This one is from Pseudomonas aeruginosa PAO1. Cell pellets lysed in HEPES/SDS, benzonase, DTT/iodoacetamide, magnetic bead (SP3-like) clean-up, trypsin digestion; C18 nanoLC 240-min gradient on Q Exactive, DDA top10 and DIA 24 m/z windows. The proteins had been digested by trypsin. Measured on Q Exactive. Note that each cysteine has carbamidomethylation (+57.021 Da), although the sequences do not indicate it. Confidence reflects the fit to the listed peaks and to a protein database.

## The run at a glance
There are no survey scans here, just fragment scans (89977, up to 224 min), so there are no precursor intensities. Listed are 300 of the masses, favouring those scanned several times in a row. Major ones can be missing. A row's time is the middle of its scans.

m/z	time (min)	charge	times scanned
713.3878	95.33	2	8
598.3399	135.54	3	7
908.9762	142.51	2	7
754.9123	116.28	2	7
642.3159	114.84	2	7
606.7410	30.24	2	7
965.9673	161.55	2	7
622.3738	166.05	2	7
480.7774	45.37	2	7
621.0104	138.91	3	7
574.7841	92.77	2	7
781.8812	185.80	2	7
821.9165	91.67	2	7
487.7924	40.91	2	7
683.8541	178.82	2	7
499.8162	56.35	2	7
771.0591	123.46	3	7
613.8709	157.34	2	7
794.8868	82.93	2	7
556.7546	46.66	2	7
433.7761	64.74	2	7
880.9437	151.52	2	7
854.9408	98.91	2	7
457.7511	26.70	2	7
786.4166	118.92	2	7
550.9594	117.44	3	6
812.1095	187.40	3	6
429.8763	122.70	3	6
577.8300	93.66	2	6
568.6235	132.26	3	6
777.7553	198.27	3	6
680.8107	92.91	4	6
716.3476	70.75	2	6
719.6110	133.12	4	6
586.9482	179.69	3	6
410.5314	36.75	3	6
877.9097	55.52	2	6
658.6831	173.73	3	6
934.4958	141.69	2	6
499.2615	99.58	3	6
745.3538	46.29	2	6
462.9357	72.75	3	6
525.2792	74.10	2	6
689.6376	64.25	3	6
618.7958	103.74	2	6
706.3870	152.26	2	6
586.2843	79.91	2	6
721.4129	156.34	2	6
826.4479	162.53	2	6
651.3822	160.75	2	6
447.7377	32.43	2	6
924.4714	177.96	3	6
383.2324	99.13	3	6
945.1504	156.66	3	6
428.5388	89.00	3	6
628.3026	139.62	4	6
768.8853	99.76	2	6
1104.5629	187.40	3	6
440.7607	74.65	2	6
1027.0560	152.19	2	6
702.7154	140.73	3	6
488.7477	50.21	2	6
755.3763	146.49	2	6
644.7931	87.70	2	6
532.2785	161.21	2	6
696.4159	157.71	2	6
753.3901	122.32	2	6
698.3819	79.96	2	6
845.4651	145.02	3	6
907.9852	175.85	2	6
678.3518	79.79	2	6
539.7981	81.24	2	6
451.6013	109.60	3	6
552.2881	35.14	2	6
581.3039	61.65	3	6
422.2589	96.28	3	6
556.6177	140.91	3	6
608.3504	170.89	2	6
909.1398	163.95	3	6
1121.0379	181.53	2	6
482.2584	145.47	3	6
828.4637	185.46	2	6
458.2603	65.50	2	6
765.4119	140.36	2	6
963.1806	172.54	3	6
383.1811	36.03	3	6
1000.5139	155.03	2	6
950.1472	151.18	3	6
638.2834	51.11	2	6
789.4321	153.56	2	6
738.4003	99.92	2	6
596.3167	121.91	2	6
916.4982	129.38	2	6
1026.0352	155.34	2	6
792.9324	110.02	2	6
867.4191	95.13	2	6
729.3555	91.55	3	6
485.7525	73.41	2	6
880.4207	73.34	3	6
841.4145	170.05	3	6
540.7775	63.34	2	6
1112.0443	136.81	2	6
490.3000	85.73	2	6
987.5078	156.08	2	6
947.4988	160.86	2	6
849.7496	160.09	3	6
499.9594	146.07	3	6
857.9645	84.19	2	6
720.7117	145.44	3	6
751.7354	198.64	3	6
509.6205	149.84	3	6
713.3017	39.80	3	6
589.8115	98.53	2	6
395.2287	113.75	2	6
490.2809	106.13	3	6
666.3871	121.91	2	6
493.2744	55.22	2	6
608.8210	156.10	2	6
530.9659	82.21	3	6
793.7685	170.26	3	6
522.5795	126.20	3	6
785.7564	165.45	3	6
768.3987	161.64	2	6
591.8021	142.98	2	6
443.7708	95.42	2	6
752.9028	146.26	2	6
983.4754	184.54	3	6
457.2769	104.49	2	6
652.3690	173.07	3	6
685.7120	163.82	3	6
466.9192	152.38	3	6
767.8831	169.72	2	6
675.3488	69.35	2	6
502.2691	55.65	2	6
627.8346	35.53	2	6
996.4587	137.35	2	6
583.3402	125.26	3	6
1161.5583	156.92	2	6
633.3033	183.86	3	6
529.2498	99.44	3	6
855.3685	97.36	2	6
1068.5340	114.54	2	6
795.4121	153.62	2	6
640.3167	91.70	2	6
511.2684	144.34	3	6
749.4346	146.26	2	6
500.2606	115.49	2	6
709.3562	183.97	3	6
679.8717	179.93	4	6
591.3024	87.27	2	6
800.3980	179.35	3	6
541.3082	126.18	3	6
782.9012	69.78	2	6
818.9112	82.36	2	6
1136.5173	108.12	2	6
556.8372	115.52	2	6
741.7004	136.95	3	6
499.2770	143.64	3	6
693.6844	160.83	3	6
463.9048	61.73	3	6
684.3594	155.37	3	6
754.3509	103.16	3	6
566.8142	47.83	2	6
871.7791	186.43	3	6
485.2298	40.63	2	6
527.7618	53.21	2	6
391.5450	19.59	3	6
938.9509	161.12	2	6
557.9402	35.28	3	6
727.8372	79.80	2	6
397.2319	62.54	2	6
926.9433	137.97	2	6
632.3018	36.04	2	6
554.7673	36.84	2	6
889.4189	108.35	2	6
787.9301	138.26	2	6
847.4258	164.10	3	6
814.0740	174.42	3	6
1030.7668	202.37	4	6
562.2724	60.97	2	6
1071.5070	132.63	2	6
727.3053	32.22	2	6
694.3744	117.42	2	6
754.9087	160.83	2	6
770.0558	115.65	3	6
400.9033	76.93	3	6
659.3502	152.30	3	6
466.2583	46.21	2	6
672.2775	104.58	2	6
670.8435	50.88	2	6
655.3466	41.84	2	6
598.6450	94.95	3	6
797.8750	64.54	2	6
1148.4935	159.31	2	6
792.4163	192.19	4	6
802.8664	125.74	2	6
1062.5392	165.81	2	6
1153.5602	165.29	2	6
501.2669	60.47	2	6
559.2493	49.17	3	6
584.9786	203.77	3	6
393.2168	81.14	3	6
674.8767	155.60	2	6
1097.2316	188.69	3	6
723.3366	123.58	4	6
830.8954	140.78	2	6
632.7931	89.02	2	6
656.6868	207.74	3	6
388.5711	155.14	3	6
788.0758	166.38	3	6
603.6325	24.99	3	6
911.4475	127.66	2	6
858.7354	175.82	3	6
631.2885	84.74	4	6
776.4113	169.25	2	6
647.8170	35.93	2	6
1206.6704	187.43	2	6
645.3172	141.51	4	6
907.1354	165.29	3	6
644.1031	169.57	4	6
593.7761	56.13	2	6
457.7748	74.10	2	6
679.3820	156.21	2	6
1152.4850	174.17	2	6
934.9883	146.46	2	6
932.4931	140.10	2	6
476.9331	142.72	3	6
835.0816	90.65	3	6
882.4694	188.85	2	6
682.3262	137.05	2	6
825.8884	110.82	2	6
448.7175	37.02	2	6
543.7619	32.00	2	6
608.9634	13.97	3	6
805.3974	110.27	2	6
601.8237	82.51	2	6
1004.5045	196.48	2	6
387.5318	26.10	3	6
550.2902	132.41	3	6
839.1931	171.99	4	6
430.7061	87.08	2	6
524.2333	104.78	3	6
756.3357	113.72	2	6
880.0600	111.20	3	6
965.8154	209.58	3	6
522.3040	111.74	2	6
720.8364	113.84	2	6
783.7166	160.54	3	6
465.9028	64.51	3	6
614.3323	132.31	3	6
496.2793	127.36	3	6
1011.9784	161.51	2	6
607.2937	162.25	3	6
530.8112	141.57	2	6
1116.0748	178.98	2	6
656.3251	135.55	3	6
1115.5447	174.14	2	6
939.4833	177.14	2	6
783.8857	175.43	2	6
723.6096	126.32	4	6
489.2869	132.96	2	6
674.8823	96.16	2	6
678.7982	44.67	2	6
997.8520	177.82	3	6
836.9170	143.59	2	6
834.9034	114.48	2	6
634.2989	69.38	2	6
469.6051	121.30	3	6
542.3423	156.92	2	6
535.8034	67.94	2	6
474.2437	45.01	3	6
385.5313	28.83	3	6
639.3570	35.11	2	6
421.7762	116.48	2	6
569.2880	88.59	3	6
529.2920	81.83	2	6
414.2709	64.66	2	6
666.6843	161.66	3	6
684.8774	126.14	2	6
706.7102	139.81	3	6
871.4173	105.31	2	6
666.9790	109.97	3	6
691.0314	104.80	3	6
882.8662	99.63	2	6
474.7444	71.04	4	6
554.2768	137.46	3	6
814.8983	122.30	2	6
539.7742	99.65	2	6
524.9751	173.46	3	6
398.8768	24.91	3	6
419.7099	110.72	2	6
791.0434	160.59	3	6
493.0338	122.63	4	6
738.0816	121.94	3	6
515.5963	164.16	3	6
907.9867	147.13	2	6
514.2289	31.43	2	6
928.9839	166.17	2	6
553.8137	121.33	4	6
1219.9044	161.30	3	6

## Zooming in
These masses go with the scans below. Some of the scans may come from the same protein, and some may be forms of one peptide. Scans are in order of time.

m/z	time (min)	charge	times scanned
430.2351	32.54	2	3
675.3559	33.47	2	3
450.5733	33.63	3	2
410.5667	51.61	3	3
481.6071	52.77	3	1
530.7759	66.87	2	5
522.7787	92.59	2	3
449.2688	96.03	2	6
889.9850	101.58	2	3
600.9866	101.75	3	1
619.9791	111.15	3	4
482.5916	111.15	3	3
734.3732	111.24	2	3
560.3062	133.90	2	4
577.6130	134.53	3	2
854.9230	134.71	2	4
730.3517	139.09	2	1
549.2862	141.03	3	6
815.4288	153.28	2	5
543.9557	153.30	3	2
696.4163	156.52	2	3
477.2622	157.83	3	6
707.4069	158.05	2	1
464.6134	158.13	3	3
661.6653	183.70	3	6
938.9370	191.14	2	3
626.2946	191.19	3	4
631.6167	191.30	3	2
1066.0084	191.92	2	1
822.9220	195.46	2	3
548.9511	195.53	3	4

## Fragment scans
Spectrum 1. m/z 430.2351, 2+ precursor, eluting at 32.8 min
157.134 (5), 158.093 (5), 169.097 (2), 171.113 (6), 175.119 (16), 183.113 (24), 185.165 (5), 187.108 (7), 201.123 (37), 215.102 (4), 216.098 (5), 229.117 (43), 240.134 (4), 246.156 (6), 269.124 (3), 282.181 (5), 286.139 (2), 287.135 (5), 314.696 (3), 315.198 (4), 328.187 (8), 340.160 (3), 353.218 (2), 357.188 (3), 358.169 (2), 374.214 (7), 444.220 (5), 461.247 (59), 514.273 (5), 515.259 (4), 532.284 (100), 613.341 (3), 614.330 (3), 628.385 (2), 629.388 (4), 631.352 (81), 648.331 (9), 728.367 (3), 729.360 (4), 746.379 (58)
What each peak is:
y1 +R 175.119
y2 +A 246.156
y3 +Q 374.214
y4 +S 461.247
y5 +A 532.284
y6 +V 631.352
y7 +D 746.379
b2 +LD 229.117
b3 +V 328.187
y1-NH3 158.093
y3-NH3 357.188
y4-NH3 444.220
y5-H2O 514.273
y5-NH3 515.259
y6-H2O 613.341
y6-NH3 614.330
y7-H2O 728.367
a2 201.123
internal VA 171.113
internal DV-CO 187.108
internal DV 215.102
internal SQ 216.098
internal ASQ-H2O 269.124
internal DVA 286.139
internal ASQ 287.135
internal ASQA 358.169
Peptide: LDVASQAR (0.99)
Source protein: ATP synthase subunit alpha (atpA, Q9HT18)

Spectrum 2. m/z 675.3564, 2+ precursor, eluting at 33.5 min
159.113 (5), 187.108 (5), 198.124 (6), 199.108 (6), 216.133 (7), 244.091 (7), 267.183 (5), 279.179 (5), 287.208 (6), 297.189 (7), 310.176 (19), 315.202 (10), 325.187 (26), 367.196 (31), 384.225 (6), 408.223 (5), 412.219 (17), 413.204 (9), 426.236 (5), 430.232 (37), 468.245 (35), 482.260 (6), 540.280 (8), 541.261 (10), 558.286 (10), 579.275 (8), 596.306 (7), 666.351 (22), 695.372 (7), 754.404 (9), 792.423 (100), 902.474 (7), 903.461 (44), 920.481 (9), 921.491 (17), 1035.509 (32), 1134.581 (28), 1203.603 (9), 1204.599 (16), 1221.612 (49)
What each peak is:
y2 +YK 310.176
y3 +G 367.196
y4 +T 468.245
y5 +Q 596.306
y6 +V 695.372
y7 +P 792.423
y8 +Q 920.481
y9 +D 1035.509
y10 +V 1134.581
y11 +S 1221.612
b2 +KS 216.133
b3 +V 315.202
b4 +D 430.232
b5 +Q 558.286
b7 +PV 754.404
b11 1203.603
y5-NH3 579.275
y8-H2O 902.474
y8-NH3 903.461
b2-H2O 198.124
b2-NH3 199.108
b3-H2O 297.189
b4-H2O 412.219
b4-NH3 413.204
b5-H2O 540.280
b5-NH3 541.261
a3 287.208
precursor-H2O++ 666.351
internal SV-CO 159.113
internal SV 187.108
internal DQ 244.091
internal QPV 325.187
internal PVQT 426.236
Peptide: KSVDQPVQTGYK (0.99)
Source protein: ATP synthase subunit alpha (atpA, Q9HT18)

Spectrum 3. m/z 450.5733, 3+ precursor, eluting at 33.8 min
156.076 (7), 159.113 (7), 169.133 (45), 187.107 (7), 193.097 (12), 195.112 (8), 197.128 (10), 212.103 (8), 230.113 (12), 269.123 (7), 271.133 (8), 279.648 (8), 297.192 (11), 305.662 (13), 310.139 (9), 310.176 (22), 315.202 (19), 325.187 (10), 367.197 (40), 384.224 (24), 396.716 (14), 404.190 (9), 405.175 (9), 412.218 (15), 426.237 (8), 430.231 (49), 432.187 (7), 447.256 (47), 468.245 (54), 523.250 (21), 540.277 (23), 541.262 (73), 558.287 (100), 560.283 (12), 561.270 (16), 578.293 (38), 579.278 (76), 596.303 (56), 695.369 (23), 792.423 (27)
The same neutral mass as scan 2, in a different charge state and at about the same time. The peaks in common include scan 2's b4, b5, y2, y3, y4, y5, y6 and y7.
What each peak is:
y2 +YK 310.176
y3 +G 367.197
y4 +T 468.245
y5 +Q 596.303
y6 +V 695.369
y7 +P 792.423
y7++ 396.716
b3 +KSV 315.202
b4 +D 430.231
b5 +Q 558.287
b5++ 279.648
y5-H2O 578.293
y5-NH3 579.278
b3-H2O 297.192
b4-H2O 412.218
b5-H2O 540.277
b5-NH3 541.262
b5-NH3++ 271.133
internal SV-CO 159.113
internal PV-CO 169.133
internal SV 187.107
internal PV 197.128
internal QT-H2O 212.103
internal QT 230.113
internal QPV 325.187
internal PVQT 426.237
Peptide: KSVDQPVQTGYK (0.99)
Source protein: ATP synthase subunit alpha (atpA, Q9HT18)

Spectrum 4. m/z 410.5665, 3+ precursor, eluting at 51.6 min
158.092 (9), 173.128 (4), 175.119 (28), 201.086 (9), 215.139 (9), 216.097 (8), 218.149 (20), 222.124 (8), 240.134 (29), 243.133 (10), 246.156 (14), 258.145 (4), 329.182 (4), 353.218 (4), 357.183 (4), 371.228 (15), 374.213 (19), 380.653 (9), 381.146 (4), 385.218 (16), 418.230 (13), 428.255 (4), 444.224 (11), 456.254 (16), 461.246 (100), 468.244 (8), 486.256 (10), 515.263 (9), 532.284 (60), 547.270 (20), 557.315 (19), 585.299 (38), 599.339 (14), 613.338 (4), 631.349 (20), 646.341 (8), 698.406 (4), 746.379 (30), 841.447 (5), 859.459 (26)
Relative to scan 1, the neutral mass is about 370.22 Da heavier. Shared peaks include scan 1's y1, y2, y3, y4, y5, y6 and y7. Moved by the same mass: that scan's b2 to 599.339 (b5 here), b3 to 698.406 (b6 here).
What each peak is:
y1 +R 175.119
y2 +A 246.156
y3 +Q 374.213
y4 +S 461.246
y5 +A 532.284
y6 +V 631.349
y7 +D 746.379
y8 +L 859.459
b2 +IE 243.133
b3 +K 371.228
b5 +LD 599.339
b6 +V 698.406
y1-NH3 158.092
y3-NH3 357.183
y4-NH3 444.224
y4-H2O++ 222.124
y6-H2O 613.338
y8-H2O 841.447
b3-H2O 353.218
a2 215.139
internal SQ 216.097
internal EK-H2O 240.134
internal EK 258.145
internal EKLD 486.256
Peptide: IEKLDVASQAR (0.99)
Source protein: ATP synthase subunit alpha (atpA, Q9HT18)

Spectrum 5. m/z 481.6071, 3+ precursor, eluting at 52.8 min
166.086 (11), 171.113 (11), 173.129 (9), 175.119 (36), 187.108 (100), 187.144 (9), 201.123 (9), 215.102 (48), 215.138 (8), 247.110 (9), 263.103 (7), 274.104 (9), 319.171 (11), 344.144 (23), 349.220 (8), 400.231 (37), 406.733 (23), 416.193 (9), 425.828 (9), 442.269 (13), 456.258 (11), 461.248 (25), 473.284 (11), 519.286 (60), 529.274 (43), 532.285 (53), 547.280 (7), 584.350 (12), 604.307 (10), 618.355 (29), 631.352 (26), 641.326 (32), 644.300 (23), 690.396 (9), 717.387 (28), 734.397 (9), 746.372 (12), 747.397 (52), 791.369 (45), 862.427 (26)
Compared with scan 4, the neutral mass is about 213.12 Da heavier. Recurring here: that scan's y1, y4, y5, y6 and y7. Shifted by that mass: scan 4's b2 to 456.258 (b4 here), b3 to 584.350 (b5 here).
What each peak is:
y1 +R 175.119
y4 +SQA 461.248
y5 +A 532.285
y6 +V 631.352
y7 +D 746.372
b4 456.258
b5 +K 584.350
b6++ +L 349.220
b7++ +D 406.733
Peptide: GRIEKLDVASQAR (0.99)
Source protein: ATP synthase subunit alpha (atpA, Q9HT18)
Likely also present: VDEVSLSGR (2+), giving b2 215.102, y3 319.171, b3 344.144, y5 519.286, y6 618.355, y7 747.397, y8 862.427

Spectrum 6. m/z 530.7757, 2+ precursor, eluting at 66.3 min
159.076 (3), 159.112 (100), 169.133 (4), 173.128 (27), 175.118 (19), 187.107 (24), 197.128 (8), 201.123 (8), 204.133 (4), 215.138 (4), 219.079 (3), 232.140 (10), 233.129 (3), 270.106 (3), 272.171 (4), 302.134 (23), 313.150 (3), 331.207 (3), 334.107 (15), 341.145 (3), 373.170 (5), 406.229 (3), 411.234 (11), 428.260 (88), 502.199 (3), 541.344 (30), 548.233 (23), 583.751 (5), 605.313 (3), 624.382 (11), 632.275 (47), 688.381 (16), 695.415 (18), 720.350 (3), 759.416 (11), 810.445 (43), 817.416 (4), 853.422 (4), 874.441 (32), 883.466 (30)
What each peak is:
y1 +R 175.118
y2 +G 232.140
y3 +V 331.207
y4 +P 428.260
y5 +I 541.344
y6 +M[+15.9949] 688.381
y7 +A 759.416
y8 +D 874.441
b2 +SV 187.107
b3 +D 302.134
b4 +A 373.170
y4-NH3 411.234
y6-CH4SO 624.382
y7-CH4SO 695.415
y8-CH4SO 810.445
b5-H2O 502.199
a2 159.112
internal PV-CO 169.133
internal PV 197.128
internal AM[+15.9949] 219.079
internal DAM[+15.9949] 334.107
Peptide: SVDAM[+15.9949]IPVGR (0.99)
Source protein: ATP synthase subunit alpha (atpA, Q9HT18)

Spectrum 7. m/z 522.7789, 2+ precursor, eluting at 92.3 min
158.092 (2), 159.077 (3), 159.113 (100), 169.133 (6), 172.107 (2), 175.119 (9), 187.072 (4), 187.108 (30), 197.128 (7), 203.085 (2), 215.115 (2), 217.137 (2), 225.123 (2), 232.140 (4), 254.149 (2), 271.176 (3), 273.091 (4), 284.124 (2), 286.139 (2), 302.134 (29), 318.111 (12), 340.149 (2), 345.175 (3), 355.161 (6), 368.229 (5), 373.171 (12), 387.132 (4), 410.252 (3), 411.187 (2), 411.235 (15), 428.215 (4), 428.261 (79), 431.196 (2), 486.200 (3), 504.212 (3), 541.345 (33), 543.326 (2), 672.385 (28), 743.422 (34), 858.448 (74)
Against scan 6, the neutral mass is about 15.99 Da lighter. Shared peaks include that scan's b2, b3, b4, y1, y2, y4 and y5. Shifted by that mass: that scan's y6 to 672.385, y7 to 743.422, y8 to 858.448.
What each peak is:
y1 +R 175.119
y2 +G 232.140
y4 +PV 428.261
y5 +I 541.345
y5++ 271.176
y6 +M 672.385
y7 +A 743.422
y8 +D 858.448
b2 +SV 187.108
b3 +D 302.134
b4 +A 373.171
b5 +M 504.212
y1-NH3 158.092
y2-NH3 215.115
y4-H2O 410.252
y4-NH3 411.235
b3-H2O 284.124
b4-H2O 355.161
b5-H2O 486.200
a2 159.113
a4 345.175
internal DA-CO 159.077
internal PV-CO 169.133
internal DA 187.072
internal PV 197.128
internal AM 203.085
internal PVG 254.149
internal VDA 286.139
internal DAM 318.111
internal DAMI 431.196
Peptide: SVDAMIPVGR (0.99)
Source protein: ATP synthase subunit alpha (atpA, Q9HT18)

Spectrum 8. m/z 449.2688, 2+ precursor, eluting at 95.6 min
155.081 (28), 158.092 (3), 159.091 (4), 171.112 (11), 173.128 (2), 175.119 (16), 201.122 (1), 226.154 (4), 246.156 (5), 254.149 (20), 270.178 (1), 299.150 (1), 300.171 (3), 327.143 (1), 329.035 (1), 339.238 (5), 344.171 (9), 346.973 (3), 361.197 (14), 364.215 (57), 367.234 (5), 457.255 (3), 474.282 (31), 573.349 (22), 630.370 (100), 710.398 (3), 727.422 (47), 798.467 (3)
What each peak is:
y1 +R 175.119
y2 +W 361.197
y3 +I 474.282
y4 +V 573.349
y5 +G 630.370
y6 +P 727.422
y6++ 364.215
y7 +A 798.467
b2 +VA 171.112
y1-NH3 158.092
y2-NH3 344.171
y3-NH3 457.255
y6-NH3 710.398
internal PG 155.081
internal PGV 254.149
internal GVI 270.178
internal IW 300.171
internal PGVI 367.234
imm(W) 159.091
Peptide: VAPGVIWR (0.99)
Source protein: ATP synthase subunit alpha (atpA, Q9HT18)

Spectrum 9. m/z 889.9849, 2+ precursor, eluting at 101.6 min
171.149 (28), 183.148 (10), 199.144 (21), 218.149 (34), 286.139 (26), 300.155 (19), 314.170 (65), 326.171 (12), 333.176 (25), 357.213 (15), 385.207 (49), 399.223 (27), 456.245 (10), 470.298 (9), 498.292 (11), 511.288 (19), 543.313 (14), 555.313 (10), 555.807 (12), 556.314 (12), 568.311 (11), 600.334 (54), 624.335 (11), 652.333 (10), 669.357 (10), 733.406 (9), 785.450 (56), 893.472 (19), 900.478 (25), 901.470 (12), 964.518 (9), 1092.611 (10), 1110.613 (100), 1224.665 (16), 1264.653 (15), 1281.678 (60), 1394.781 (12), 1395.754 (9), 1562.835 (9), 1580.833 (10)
What each peak is:
y2 +AK 218.149
y3 +D 333.176
y5 +PI 543.313
y6 +G 600.334
y8 +GK 785.450
y9 +D 900.478
y11 +PI 1110.613
y11++ 555.807
y12 +N 1224.665
y13 +G 1281.678
y15++ +AL 733.406
y16 +D 1580.833
b2 +VV 199.144
b3 +D 314.170
b4 +A 385.207
b5 +L 498.292
b6 +G 555.313
b7 +N 669.357
y11-H2O 1092.611
y13-NH3 1264.653
b7-NH3 652.333
a2 171.149
a4 357.213
a5 470.298
internal VDA 286.139
internal DAL 300.155
internal PID 326.171
internal VDAL 399.223
internal PIDGK 511.288
internal PIDGKG 568.311
y11++ M+1 556.314
Peptide: VVDALGNPIDGKGPIDAK (0.99)
Source protein: ATP synthase subunit alpha (atpA, Q9HT18)

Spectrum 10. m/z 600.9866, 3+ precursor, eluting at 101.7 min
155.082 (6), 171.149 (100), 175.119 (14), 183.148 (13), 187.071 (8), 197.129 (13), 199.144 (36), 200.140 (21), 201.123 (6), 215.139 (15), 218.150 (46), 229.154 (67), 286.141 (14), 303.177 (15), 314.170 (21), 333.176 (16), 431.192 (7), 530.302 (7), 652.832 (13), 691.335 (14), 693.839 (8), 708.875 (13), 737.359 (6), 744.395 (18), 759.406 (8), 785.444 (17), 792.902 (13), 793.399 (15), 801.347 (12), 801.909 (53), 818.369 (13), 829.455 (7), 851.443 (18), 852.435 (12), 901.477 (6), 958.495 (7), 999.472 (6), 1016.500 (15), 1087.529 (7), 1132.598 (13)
What each peak is:
y2 +AK 218.150
y3 +D 333.176
y8 785.444
y11 +PID[+21.9819] 1132.598
y14++ +LGN 708.875
y15++ +A 744.395
y16++ +D 801.909
y17++ +V 851.443
b2 +VV 199.144
b3 +D 314.170
b10 1016.500
y2-H2O 200.140
y2-NH3 201.123
y16-H2O++ 792.902
y16-NH3++ 793.399
b10-NH3 999.472
a2 171.149
internal GP 155.082
internal DA 187.071
internal VDA 286.141
Peptide: VVDALGNPIDGKGPIDAK with a sodium ion in place of a proton (+21.982 Da); the site is not settled (0.40)
Source protein: ATP synthase subunit alpha (atpA, Q9HT18), if the peptide is right

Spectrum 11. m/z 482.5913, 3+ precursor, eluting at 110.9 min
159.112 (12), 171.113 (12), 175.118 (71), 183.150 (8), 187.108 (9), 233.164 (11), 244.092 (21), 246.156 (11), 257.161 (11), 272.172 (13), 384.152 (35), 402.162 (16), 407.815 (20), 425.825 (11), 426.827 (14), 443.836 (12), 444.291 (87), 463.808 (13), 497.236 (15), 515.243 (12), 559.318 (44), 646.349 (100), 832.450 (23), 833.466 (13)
What each peak is:
y1 +R 175.118
y4 +GIV 444.291
y5 +D 559.318
y6 +S 646.349
y8 +SV 832.450
b2 +NE 244.092
b4 +GT 402.162
b5 +I 515.243
y2-NH3 257.161
b4-H2O 384.152
b5-H2O 497.236
internal VS-CO 159.112
internal GI 171.113
internal VS 187.108
Peptide: NEGTIVSVSDGIVR (0.99)
Source protein: ATP synthase subunit alpha (atpA, Q9HT18)

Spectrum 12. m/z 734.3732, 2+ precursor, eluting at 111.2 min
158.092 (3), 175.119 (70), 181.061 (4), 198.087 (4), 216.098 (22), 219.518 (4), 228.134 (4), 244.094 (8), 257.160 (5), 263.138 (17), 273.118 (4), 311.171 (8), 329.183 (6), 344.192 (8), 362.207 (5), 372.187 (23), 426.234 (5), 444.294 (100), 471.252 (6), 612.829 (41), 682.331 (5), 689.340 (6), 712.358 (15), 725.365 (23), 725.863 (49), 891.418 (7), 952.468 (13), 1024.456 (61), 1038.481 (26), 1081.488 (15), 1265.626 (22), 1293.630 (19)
What each peak is: none
Peptide: unknown

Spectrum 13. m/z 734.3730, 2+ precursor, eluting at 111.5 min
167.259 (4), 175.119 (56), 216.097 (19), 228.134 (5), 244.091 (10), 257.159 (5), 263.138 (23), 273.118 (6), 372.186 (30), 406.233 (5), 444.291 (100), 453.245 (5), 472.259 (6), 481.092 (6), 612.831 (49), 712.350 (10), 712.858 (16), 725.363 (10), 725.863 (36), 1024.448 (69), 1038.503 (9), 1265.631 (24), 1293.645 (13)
What each peak is: none
Peptide: unassigned

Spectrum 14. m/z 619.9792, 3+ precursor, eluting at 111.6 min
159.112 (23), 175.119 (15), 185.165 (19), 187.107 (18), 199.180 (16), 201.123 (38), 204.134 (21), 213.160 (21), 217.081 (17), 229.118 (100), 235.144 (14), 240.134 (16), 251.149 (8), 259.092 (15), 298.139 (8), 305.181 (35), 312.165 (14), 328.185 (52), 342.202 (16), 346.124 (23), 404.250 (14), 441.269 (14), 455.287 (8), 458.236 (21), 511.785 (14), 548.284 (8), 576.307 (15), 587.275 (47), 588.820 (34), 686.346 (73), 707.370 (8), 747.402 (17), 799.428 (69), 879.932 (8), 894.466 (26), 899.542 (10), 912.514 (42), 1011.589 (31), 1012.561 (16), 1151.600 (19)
What each peak is:
y2 +GK 204.134
y3 +T 305.181
y4 +V 404.250
y8 747.402
y9 +F 894.466
y10++ +K 511.785
y11 +E 1151.600
y11++ 576.307
y13++ +YV 707.370
y16++ +SEE 879.932
b2 +VS 187.107
b3-H2O 298.139
a2 159.112
internal SEE 346.124
Peptide: VSEEYVEKFTNGAVTGK (0.99)
Source protein: ATP synthase subunit alpha (atpA, Q9HT18)

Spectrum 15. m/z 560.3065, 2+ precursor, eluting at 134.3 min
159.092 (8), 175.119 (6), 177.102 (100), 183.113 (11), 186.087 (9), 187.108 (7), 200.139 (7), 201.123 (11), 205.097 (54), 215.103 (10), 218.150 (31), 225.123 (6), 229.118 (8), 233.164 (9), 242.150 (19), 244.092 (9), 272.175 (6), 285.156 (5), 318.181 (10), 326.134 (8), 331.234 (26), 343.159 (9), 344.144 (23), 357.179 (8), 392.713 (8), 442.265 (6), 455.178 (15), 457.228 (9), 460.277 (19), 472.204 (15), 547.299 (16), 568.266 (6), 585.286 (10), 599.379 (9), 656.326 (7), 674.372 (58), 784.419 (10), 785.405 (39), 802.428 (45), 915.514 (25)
What each peak is:
y2 +AK 218.150
y3 +I 331.234
y4 +E 460.277
y6 +DV 674.372
y7 +Q 802.428
y8 +L 915.514
b2 +GF 205.097
b3 +L 318.181
y2-H2O 200.139
y2-NH3 201.123
y4-H2O 442.265
y7-H2O 784.419
y7-NH3 785.405
y7-H2O++ 392.713
a2 177.102
internal DV-CO 187.108
internal DV 215.103
internal VE 229.118
internal LQ 242.150
internal QD 244.092
internal DVE-H2O 326.134
internal QDV 343.159
internal DVE 344.144
internal LQD 357.179
internal DVEI 457.228
internal QDVE 472.204
Peptide: GFLQDVEIAK (0.99)
Source protein: ATP synthase subunit alpha (atpA, Q9HT18)

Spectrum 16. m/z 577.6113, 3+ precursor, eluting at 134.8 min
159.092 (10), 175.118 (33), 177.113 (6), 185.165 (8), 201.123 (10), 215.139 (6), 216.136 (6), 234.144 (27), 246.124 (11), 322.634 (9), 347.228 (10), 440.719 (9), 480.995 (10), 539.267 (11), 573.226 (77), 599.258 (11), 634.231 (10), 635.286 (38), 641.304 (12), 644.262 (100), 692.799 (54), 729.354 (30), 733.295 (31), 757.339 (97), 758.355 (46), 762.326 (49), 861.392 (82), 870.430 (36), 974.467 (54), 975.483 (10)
What each peak is:
y2 +SK 234.144
y3 +L 347.228
y5 +D[+21.9819]D 599.258
y6 +Y 762.326
y7 +V 861.392
y8 +I 974.467
y14+++ 539.267
b5 573.226
b6 +A 644.262
b6++ 322.634
b7 +L 757.339
b8 +I 870.430
b11++ +VYD[+21.9819] 635.286
b12++ +D 692.799
y2-H2O 216.136
a7 729.354
internal LS 201.123
Peptide: DRGEDALIVYDDLSK with a sodium ion in place of a proton (+21.982 Da); the site is not settled (0.90)
Source protein: ATP synthase subunit alpha (atpA, Q9HT18)

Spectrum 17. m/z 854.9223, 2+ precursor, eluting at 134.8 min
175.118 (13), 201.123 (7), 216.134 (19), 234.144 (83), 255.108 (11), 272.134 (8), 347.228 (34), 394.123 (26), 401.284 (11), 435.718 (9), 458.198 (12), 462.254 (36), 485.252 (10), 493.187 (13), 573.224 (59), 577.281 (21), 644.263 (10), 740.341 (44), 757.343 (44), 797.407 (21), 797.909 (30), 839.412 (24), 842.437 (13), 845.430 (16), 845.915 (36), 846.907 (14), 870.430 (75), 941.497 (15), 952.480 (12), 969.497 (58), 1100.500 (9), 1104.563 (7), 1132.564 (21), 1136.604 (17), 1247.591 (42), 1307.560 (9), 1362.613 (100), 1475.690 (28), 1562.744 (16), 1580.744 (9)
Relative to scan 16, this peptide measures about 21.98 Da lighter. Shared peaks include that scan's b5, b6, b7, b8, y2 and y3. Moved by the same mass: scan 16's y5 to 577.281, y6 to 740.341, y7 to 839.412.
What each peak is:
y2 +SK 234.144
y3 +L 347.228
y4 +D 462.254
y5 +D 577.281
y6 +Y 740.341
y7 +V 839.412
y14++ 797.407
b2 +DR 272.134
b4 +GE 458.198
b5 +D 573.224
b6 +A 644.263
b7 +L 757.343
b8 +I 870.430
b8++ 435.718
b9 +V 969.497
b9++ 485.252
b10 +Y 1132.564
b11 +D 1247.591
b12 +D 1362.613
b13 +L 1475.690
y2-H2O 216.134
b2-NH3 255.108
a8 842.437
a9 941.497
a10 1104.563
precursor-H2O++ 845.915
internal LS 201.123
internal YDD 394.123
y14++ M+1 797.909
Peptide: DRGEDALIVYDDLSK (0.99)
Source protein: ATP synthase subunit alpha (atpA, Q9HT18)

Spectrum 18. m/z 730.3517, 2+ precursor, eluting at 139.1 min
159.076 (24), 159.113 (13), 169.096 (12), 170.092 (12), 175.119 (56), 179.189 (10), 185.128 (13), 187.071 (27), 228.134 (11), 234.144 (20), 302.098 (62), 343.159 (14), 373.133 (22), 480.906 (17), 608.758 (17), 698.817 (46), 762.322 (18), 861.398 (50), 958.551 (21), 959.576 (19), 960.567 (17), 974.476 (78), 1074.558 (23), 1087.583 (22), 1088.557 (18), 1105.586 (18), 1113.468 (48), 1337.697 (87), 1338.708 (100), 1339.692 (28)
Against scan 16, the neutral mass is about 271.12 Da lighter. Shared peaks include that scan's y2, y6, y7 and y8. Moved by the same mass: that scan's b5 to 302.098 (b3 here), b6 to 373.133 (b4 here).
What each peak is:
y2 +SK 234.144
y6 762.322
y7 +V 861.398
y8 +I 974.476
b2 +GE 187.071
b3 +D 302.098
b4 +A 373.133
b10 1113.468
a2 159.076
internal AL 185.128
Peptide: GEDALIVYDDLSK with a sodium ion in place of a proton (+21.982 Da) (unlocalised) (0.90)
Source protein: ATP synthase subunit alpha (atpA, Q9HT18)

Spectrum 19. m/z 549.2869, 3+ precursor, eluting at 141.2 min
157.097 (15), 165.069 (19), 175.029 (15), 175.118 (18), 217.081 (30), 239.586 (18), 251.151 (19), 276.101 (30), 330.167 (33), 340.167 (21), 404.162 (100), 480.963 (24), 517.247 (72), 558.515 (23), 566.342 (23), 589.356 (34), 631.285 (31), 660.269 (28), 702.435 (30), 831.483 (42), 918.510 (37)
What each peak is:
y5 589.356
y6 +I 702.435
y7 +E 831.483
y8 +S 918.510
b2 +M[+15.9949]Q 276.101
b3 +Q 404.162
b4 +L 517.247
b5 +N 631.285
internal SE 217.081
internal SEI 330.167
Peptide: M[+15.9949]QQLNPSEISEIIK (0.99)
Source protein: ATP synthase subunit alpha (atpA, Q9HT18)

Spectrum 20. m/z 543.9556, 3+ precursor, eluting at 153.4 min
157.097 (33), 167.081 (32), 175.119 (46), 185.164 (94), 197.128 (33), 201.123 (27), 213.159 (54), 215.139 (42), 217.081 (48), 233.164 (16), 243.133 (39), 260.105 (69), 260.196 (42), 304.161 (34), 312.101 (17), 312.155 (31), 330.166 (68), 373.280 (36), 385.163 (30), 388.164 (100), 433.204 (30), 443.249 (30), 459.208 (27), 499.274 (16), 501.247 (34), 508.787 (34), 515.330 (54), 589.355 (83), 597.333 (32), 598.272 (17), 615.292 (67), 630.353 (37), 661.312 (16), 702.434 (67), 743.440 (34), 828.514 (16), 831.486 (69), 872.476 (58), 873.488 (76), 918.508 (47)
Compared with scan 19, this peptide measures about 15.99 Da lighter. Recurring here: that scan's y5, y6, y7 and y8. Moved by the same mass: that scan's b2 to 260.105, b3 to 388.164, b4 to 501.247, b5 to 615.292.
What each peak is:
y2 +IK 260.196
y3 +I 373.280
y5 +SE 589.355
y6 +I 702.434
y7 +E 831.486
y8 +S 918.508
b2 +MQ 260.105
b3 +Q 388.164
b4 +L 501.247
b5 +N 615.292
y9-H2O++ 499.274
b5-NH3 598.272
internal SEI-H2O 312.155
internal SEI 330.166
internal ISEI 443.249
internal EISE 459.208
Peptide: MQQLNPSEISEIIK (0.99)
Source protein: ATP synthase subunit alpha (atpA, Q9HT18)
Likely also present: VLELDGGLRL (2+), giving b2 213.159, y5 515.330, y6 630.353, y7 743.440, y8 872.476

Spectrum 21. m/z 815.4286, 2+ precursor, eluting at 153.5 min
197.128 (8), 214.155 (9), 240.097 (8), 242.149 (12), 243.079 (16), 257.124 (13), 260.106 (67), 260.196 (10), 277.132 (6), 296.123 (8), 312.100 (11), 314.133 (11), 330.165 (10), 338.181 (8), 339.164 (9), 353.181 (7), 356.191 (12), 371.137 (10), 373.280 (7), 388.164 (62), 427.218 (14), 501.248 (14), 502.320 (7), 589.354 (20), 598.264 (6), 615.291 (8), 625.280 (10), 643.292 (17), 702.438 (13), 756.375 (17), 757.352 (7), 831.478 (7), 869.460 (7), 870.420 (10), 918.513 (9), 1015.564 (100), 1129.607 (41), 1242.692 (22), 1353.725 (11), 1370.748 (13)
Same neutral mass as scan 20, at another charge and at about the same time. Shared peaks include that scan's b4, b5, y2, y3, y5, y6, y7 and y8.
What each peak is:
y2 +IK 260.196
y3 +I 373.280
y4 +E 502.320
y5 +S 589.354
y6 +I 702.438
y7 +E 831.478
y8 +S 918.513
y9 +P 1015.564
y10 +N 1129.607
y11 +L 1242.692
y12 +Q 1370.748
b2 +MQ 260.106
b3 +Q 388.164
b4 +L 501.248
b5 +N 615.291
y12-NH3 1353.725
b2-NH3 243.079
b3-NH3 371.137
b5-NH3 598.264
internal QL-CO 214.155
internal QL 242.149
internal QQ 257.124
internal PSE-H2O 296.123
internal PSE 314.133
internal SEI 330.165
internal QLN 356.191
internal PSEI 427.218
internal PSEISE 643.292
Peptide: MQQLNPSEISEIIK (0.99)
Source protein: ATP synthase subunit alpha (atpA, Q9HT18)

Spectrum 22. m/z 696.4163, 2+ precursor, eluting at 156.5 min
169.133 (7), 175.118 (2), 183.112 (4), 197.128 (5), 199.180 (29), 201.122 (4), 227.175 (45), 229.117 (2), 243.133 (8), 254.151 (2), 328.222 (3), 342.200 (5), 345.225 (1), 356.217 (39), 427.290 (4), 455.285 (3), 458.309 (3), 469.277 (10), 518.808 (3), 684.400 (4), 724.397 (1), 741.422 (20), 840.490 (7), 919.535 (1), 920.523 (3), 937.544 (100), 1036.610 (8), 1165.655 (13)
What each peak is:
y1 +R 175.118
y3 +LG 345.225
y4 +L 458.309
y6 +PE 684.400
y7 +G 741.422
y8 +V 840.490
y9 +P 937.544
y9++ 469.277
y10 +V 1036.610
y10++ 518.808
y11 +E 1165.655
b2 +IL 227.175
b3 +E 356.217
b4 +V 455.285
y7-NH3 724.397
y9-H2O 919.535
y9-NH3 920.523
a2 199.180
a3 328.222
a4 427.290
internal VP-CO 169.133
internal VP 197.128
internal EV-CO 201.122
internal EV 229.117
internal LE 243.133
internal PVG 254.151
internal LEV 342.200
Peptide: ILEVPVGPELLGR (0.99)
Source protein: ATP synthase subunit alpha (atpA, Q9HT18)

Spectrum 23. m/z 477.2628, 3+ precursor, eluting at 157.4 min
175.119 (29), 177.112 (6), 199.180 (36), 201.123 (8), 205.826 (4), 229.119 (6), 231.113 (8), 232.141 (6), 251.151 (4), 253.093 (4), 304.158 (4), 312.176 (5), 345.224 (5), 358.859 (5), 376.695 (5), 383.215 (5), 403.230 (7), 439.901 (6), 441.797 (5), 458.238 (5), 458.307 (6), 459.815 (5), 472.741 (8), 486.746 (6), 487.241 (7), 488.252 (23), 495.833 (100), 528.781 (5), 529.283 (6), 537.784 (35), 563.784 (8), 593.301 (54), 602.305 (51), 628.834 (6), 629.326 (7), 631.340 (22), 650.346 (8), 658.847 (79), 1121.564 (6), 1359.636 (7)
Compared with scan 22, this peptide measures about 37.95 Da heavier. Recurring here: scan 22's y1, y3 and y4. Moved by the same mass, divided by the ion's charge: scan 22's y9++ to 488.252, y10++ to 537.784.
What each peak is:
y1 +R 175.119
y2 +G 232.141
y3 +L 345.224
y4 +L 458.307
y9++ 488.252
y10++ +V 537.784
y10+++ 358.859
y11++ +E 602.305
y12++ +L 658.847
y10-H2O++ 528.781
y11-H2O++ 593.301
a2 199.180
internal EV-CO 201.123
internal EV 229.119
y10-H2O++ M+1 529.283
Peptide: ILEVPVGPELLGR with a calcium ion in place of two protons (+37.947 Da); the site is not settled (0.90)
Source protein: ATP synthase subunit alpha (atpA, Q9HT18)

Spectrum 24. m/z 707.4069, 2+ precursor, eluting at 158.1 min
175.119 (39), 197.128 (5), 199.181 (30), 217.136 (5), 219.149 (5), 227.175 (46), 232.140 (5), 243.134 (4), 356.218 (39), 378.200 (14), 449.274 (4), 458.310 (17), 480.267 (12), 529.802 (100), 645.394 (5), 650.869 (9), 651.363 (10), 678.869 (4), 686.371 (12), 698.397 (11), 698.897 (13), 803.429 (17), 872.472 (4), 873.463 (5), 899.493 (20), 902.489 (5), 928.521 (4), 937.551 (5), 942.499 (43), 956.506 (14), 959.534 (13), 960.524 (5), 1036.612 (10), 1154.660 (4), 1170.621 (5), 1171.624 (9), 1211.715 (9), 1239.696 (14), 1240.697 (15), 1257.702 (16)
Against scan 22, this peptide measures about 21.98 Da heavier. Recurring here: that scan's b2, y1, y4, y9 and y10. Moved by the same mass: that scan's b3 to 378.200.
What each peak is:
y1 +R 175.119
y2 +G 232.140
y4 +LL 458.310
y9 937.551
y10 +V 1036.612
y12++ +LE[+21.9819] 650.869
b2 +IL 227.175
b3 +E[+21.9819] 378.200
b9 956.506
b12 +LLG 1239.696
y11-NH3 1170.621
a2 199.181
precursor-H2O++ 698.397
precursor-NH3++ 698.897
internal ELL 356.218
b12 M+1 1240.697
Peptide: ILEVPVGPELLGR plus a sodium ion in place of a proton (+21.982 Da), site not determined (0.90)
Source protein: ATP synthase subunit alpha (atpA, Q9HT18)

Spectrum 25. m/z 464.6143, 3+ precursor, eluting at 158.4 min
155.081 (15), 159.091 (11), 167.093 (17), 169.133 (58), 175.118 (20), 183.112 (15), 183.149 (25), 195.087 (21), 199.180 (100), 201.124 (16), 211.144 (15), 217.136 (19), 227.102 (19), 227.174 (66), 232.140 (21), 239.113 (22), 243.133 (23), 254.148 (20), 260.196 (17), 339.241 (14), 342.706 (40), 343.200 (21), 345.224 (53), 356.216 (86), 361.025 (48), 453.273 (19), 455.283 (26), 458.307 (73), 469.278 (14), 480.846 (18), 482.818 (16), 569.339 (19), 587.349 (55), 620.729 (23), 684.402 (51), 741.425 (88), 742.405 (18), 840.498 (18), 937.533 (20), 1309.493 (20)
The same neutral mass as scan 22, at another charge, but 2 min later. Shared peaks include scan 22's y1, y3, y4, y6, y7, y8, y9 and y9++.
What each peak is:
y1 +R 175.118
y2 +G 232.140
y3 +L 345.224
y4 +L 458.307
y5 +E 587.349
y6 +P 684.402
y6++ 342.706
y7 +G 741.425
y8 +V 840.498
y9 +P 937.533
y9++ 469.278
b2 +IL 227.174
b3 +E 356.216
b4 +V 455.283
y5-H2O 569.339
a2 199.180
internal GP 155.081
internal PE 227.102
internal LE 243.133
internal PVG 254.148
Peptide: ILEVPVGPELLGR (0.99)
Source protein: ATP synthase subunit alpha (atpA, Q9HT18)

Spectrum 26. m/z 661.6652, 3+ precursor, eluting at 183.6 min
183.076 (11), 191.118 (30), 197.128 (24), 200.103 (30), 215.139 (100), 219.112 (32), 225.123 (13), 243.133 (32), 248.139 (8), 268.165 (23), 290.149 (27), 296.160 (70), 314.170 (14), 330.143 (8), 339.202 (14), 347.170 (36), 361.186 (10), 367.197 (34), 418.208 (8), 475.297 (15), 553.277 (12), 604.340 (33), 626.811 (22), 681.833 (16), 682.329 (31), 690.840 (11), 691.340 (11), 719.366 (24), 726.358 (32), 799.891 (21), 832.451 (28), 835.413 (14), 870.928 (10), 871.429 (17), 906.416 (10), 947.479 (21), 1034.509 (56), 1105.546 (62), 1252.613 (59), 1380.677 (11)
What each peak is:
y4 475.297
y5 +E 604.340
y6 +D 719.366
y7 +L 832.451
y8 +D 947.479
y9 +S 1034.509
y10 +A 1105.546
y10++ 553.277
y11 +F 1252.613
y11++ 626.811
y12 +Q 1380.677
y12++ 690.840
y13++ +A 726.358
y14++ +F 799.891
y15++ +A 835.413
y16++ +A 870.928
b2 +EL 243.133
b3 +A 314.170
y12-H2O++ 681.833
y12-NH3++ 682.329
b2-H2O 225.123
b3-H2O 296.160
b4-H2O 367.197
a2 215.139
internal AF-CO 191.118
internal AQ 200.103
internal AF 219.112
internal AAF 290.149
internal FAQ 347.170
internal AAFA 361.186
internal AFAQ 418.208
y12++ M+1 691.340
y16++ M+1 871.429
Peptide: ELAAFAQFASDLDEATRK (0.99)
Source protein: ATP synthase subunit alpha (atpA, Q9HT18)

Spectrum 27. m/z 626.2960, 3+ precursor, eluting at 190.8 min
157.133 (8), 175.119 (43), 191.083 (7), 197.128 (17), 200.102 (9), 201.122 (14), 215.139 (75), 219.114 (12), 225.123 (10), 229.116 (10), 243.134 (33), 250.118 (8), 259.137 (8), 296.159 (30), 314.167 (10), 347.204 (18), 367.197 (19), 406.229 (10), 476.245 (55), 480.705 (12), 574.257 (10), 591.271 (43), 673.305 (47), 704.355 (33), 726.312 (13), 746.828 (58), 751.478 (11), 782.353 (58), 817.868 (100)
Compared with scan 26, this peptide measures about 106.11 Da lighter. The peaks in common include scan 26's b2 and b3. Moved by the same mass, divided by the ion's charge: that scan's y13++ to 673.305 (y12++ here), y14++ to 746.828 (y13++ here), y15++ to 782.353 (y14++ here), y16++ to 817.868 (y15++ here).
What each peak is:
y1 +R 175.119
y3 +AT 347.204
y4 +E 476.245
y5 +D 591.271
y6 +L 704.355
y12++ 673.305
y13++ +F 746.828
y14++ +A 782.353
y15++ +A 817.868
b2 +EL 243.134
b3 +A 314.167
y2-NH3 259.137
b2-H2O 225.123
b3-H2O 296.159
b4-H2O 367.197
a2 215.139
internal AQ 200.102
internal LD-CO 201.122
internal AF 219.114
internal LD 229.116
Peptide: ELAAFAQFASDLDEATR plus a sodium ion in place of a proton (+21.982 Da), site not determined (0.90)
Source protein: ATP synthase subunit alpha (atpA, Q9HT18)

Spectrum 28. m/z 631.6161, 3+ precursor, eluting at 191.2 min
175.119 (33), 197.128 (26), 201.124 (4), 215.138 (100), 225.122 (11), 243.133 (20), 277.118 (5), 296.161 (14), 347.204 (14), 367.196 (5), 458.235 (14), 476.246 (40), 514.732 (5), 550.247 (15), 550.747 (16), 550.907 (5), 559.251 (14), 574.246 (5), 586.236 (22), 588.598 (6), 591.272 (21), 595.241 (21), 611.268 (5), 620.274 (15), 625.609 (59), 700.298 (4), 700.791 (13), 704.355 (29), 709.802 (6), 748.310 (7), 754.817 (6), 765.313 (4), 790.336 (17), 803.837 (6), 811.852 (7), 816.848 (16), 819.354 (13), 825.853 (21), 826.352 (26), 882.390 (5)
Compared with scan 27, the neutral mass is about 15.96 Da heavier. The peaks in common include that scan's b2, y1, y3, y4, y5 and y6. Moved by the same mass, divided by the ion's charge: scan 27's y13++ to 754.817, y14++ to 790.336, y15++ to 825.853.
What each peak is:
y1 +R 175.119
y3 +AT 347.204
y4 +E 476.246
y5 +D 591.272
y6 +L 704.355
y13++ 754.817
y14++ +A 790.336
y15++ +A 825.853
y15+++ 550.907
y16++ +L 882.390
y16+++ 588.598
b2 +EL 243.133
y4-H2O 458.235
y5-NH3 574.246
y15-H2O++ 816.848
b2-H2O 225.122
b3-H2O 296.161
b4-H2O 367.196
a2 215.138
precursor-H2O+++ 625.609
y15++ M+1 826.352
Peptide: ELAAFAQFASDLDEATR + a calcium ion in place of two protons (+37.947 Da) (site open) (0.90)
Source protein: ATP synthase subunit alpha (atpA, Q9HT18)

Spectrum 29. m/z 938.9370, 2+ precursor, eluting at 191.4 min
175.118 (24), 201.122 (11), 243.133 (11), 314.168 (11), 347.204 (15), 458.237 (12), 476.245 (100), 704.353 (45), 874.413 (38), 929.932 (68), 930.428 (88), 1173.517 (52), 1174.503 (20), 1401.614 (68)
What each peak is:
y1 +R 175.118
y3 +AT 347.204
y4 +E 476.245
y6 +LD 704.353
y16++ 874.413
b2 +EL 243.133
b3 +A 314.168
b11 1173.517
b13 +LD 1401.614
y4-H2O 458.237
precursor-H2O++ 929.932
precursor-NH3++ 930.428
Peptide: ELAAFAQFASDLDEATR with a sodium ion in place of a proton (+21.982 Da) (unlocalised) (0.40)
Source protein: ATP synthase subunit alpha (atpA, Q9HT18), if the peptide is right

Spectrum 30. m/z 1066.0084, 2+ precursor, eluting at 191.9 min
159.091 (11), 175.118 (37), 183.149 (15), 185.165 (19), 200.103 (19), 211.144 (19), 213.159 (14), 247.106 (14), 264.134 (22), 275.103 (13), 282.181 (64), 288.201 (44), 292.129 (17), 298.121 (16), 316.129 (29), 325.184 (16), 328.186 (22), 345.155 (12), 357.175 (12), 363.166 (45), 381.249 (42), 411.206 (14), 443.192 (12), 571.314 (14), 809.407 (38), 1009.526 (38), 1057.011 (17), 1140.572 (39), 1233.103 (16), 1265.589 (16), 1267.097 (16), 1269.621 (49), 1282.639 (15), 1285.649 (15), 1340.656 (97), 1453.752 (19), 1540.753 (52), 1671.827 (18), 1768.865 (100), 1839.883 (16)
What each peak is:
y1 +R 175.118
y7 809.407
y9 +SL 1009.526
y10 +M 1140.572
y11 +E 1269.621
y12 +A 1340.656
y13 +I 1453.752
y14 +S 1540.753
y15 +M 1671.827
y16 +P 1768.865
y17 +A 1839.883
b2 +QY 292.129
b3 +A 363.166
b2-NH3 275.103
b3-H2O 345.155
b4-NH3 443.192
a2 264.134
precursor-H2O++ 1057.011
internal PMS-H2O 298.121
internal PMS 316.129
Peptide: QYAPMSIAEMSLSLYAAER (0.99)
Source protein: ATP synthase subunit alpha (atpA, Q9HT18)

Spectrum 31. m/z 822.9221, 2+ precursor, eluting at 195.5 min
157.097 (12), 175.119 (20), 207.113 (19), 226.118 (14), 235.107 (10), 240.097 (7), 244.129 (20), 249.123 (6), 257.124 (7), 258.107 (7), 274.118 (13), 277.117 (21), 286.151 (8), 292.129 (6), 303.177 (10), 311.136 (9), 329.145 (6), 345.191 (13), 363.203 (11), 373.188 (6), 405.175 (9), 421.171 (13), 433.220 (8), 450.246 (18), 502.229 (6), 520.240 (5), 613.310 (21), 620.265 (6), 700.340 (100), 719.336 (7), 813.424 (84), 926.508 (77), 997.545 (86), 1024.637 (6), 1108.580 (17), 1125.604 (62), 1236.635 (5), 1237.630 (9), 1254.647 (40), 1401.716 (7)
What each peak is:
y1 +R 175.119
y2 +Q 303.177
y3 +F 450.246
y4 +Y 613.310
y5 +S 700.340
y6 +I 813.424
y7 +L 926.508
y8 +A 997.545
y9 +Q 1125.604
y10 +E 1254.647
y11 +F 1401.716
b2 +VG 157.097
b3 +S 244.129
b5 +FE 520.240
b7 +QA 719.336
y2-NH3 286.151
y3-NH3 433.220
y9-NH3 1108.580
y10-H2O 1236.635
y10-NH3 1237.630
b3-H2O 226.118
b4-H2O 373.188
b5-H2O 502.229
internal SF-CO 207.113
internal SF 235.107
internal EQ-H2O 240.097
internal FE-CO 249.123
internal EQ 258.107
internal GSF-H2O 274.118
internal FE 277.117
internal GSF 292.129
internal EQA-H2O 311.136
internal EQA 329.145
internal FEQ 405.175
internal GSFE 421.171
Peptide: VGSFEQALISYFQR (0.99)
Source protein: ATP synthase subunit alpha (atpA, Q9HT18)

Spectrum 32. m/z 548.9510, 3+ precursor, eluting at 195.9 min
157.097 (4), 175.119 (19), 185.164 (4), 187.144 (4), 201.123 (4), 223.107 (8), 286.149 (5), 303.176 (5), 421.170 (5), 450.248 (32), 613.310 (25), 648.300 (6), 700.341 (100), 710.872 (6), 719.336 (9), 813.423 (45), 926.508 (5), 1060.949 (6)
Same neutral mass as scan 31, in a different charge state and at about the same time. The peaks in common include that scan's b7, y1, y2, y3, y4, y5, y6 and y7.
What each peak is:
y1 +R 175.119
y2 +Q 303.176
y3 +F 450.248
y4 +Y 613.310
y5 +S 700.341
y6 +I 813.423
y7 +L 926.508
b2 +VG 157.097
b6 648.300
b7 +A 719.336
y2-NH3 286.149
internal IS 201.123
internal GSFE 421.170
Peptide: VGSFEQALISYFQR (0.99)
Source protein: ATP synthase subunit alpha (atpA, Q9HT18)

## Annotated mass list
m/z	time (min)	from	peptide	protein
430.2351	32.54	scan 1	LDVASQAR	atpA
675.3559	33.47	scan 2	KSVDQPVQTGYK	atpA
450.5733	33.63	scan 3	KSVDQPVQTGYK	atpA
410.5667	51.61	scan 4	IEKLDVASQAR	atpA
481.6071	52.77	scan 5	GRIEKLDVASQAR	atpA
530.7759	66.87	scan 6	SVDAM[+15.9949]IPVGR	atpA
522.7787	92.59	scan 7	SVDAMIPVGR	atpA
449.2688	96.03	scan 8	VAPGVIWR	atpA
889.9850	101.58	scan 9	VVDALGNPIDGKGPIDAK	atpA
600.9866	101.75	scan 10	VVDALGNPIDGKGPIDAK + a sodium ion in place of a proton (+21.982 Da) (site open) (only a guess)	atpA, if the peptide is right
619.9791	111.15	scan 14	VSEEYVEKFTNGAVTGK	atpA
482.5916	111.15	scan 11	NEGTIVSVSDGIVR	atpA
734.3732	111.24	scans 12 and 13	no label	-
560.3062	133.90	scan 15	GFLQDVEIAK	atpA
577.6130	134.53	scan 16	DRGEDALIVYDDLSK, carrying a sodium ion in place of a proton (+21.982 Da) at an undetermined site	atpA
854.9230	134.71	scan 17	DRGEDALIVYDDLSK	atpA
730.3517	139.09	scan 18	GEDALIVYDDLSK + a sodium ion in place of a proton (+21.982 Da) (site open)	atpA
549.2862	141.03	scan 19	M[+15.9949]QQLNPSEISEIIK	atpA
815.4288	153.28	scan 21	MQQLNPSEISEIIK	atpA
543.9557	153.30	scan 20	MQQLNPSEISEIIK	atpA
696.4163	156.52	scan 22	ILEVPVGPELLGR	atpA
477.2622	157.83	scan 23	ILEVPVGPELLGR plus a calcium ion in place of two protons (+37.947 Da), site not determined	atpA
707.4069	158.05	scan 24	ILEVPVGPELLGR, carrying a sodium ion in place of a proton (+21.982 Da) at an undetermined site	atpA
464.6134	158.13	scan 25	ILEVPVGPELLGR	atpA
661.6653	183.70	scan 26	ELAAFAQFASDLDEATRK	atpA
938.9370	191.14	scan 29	ELAAFAQFASDLDEATR with a sodium ion in place of a proton (+21.982 Da) (unlocalised) (only a guess)	atpA, if the peptide is right
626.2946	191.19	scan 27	ELAAFAQFASDLDEATR + a sodium ion in place of a proton (+21.982 Da) (site open)	atpA
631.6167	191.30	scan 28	ELAAFAQFASDLDEATR with a calcium ion in place of two protons (+37.947 Da); the site is not settled	atpA
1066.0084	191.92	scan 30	QYAPMSIAEMSLSLYAAER	atpA
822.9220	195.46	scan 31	VGSFEQALISYFQR	atpA
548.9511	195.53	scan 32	VGSFEQALISYFQR	atpA

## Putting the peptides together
- Scans 1, 2, 3, 4, 5, 6, 7, 8, 9, 11, 14, 15, 16, 17, 18, 19, 20, 21, 22, 23, 24, 25, 26, 27, 28, 30, 31 and 32: 18 peptides of ATP synthase subunit alpha (atpA, Q9HT18). These scans cover residues 1-41, 95-125, 133-162, 252-266, 305-321, 403-420 and 436-478 of its 514 residues. Scans 10 and 29 may belong here too.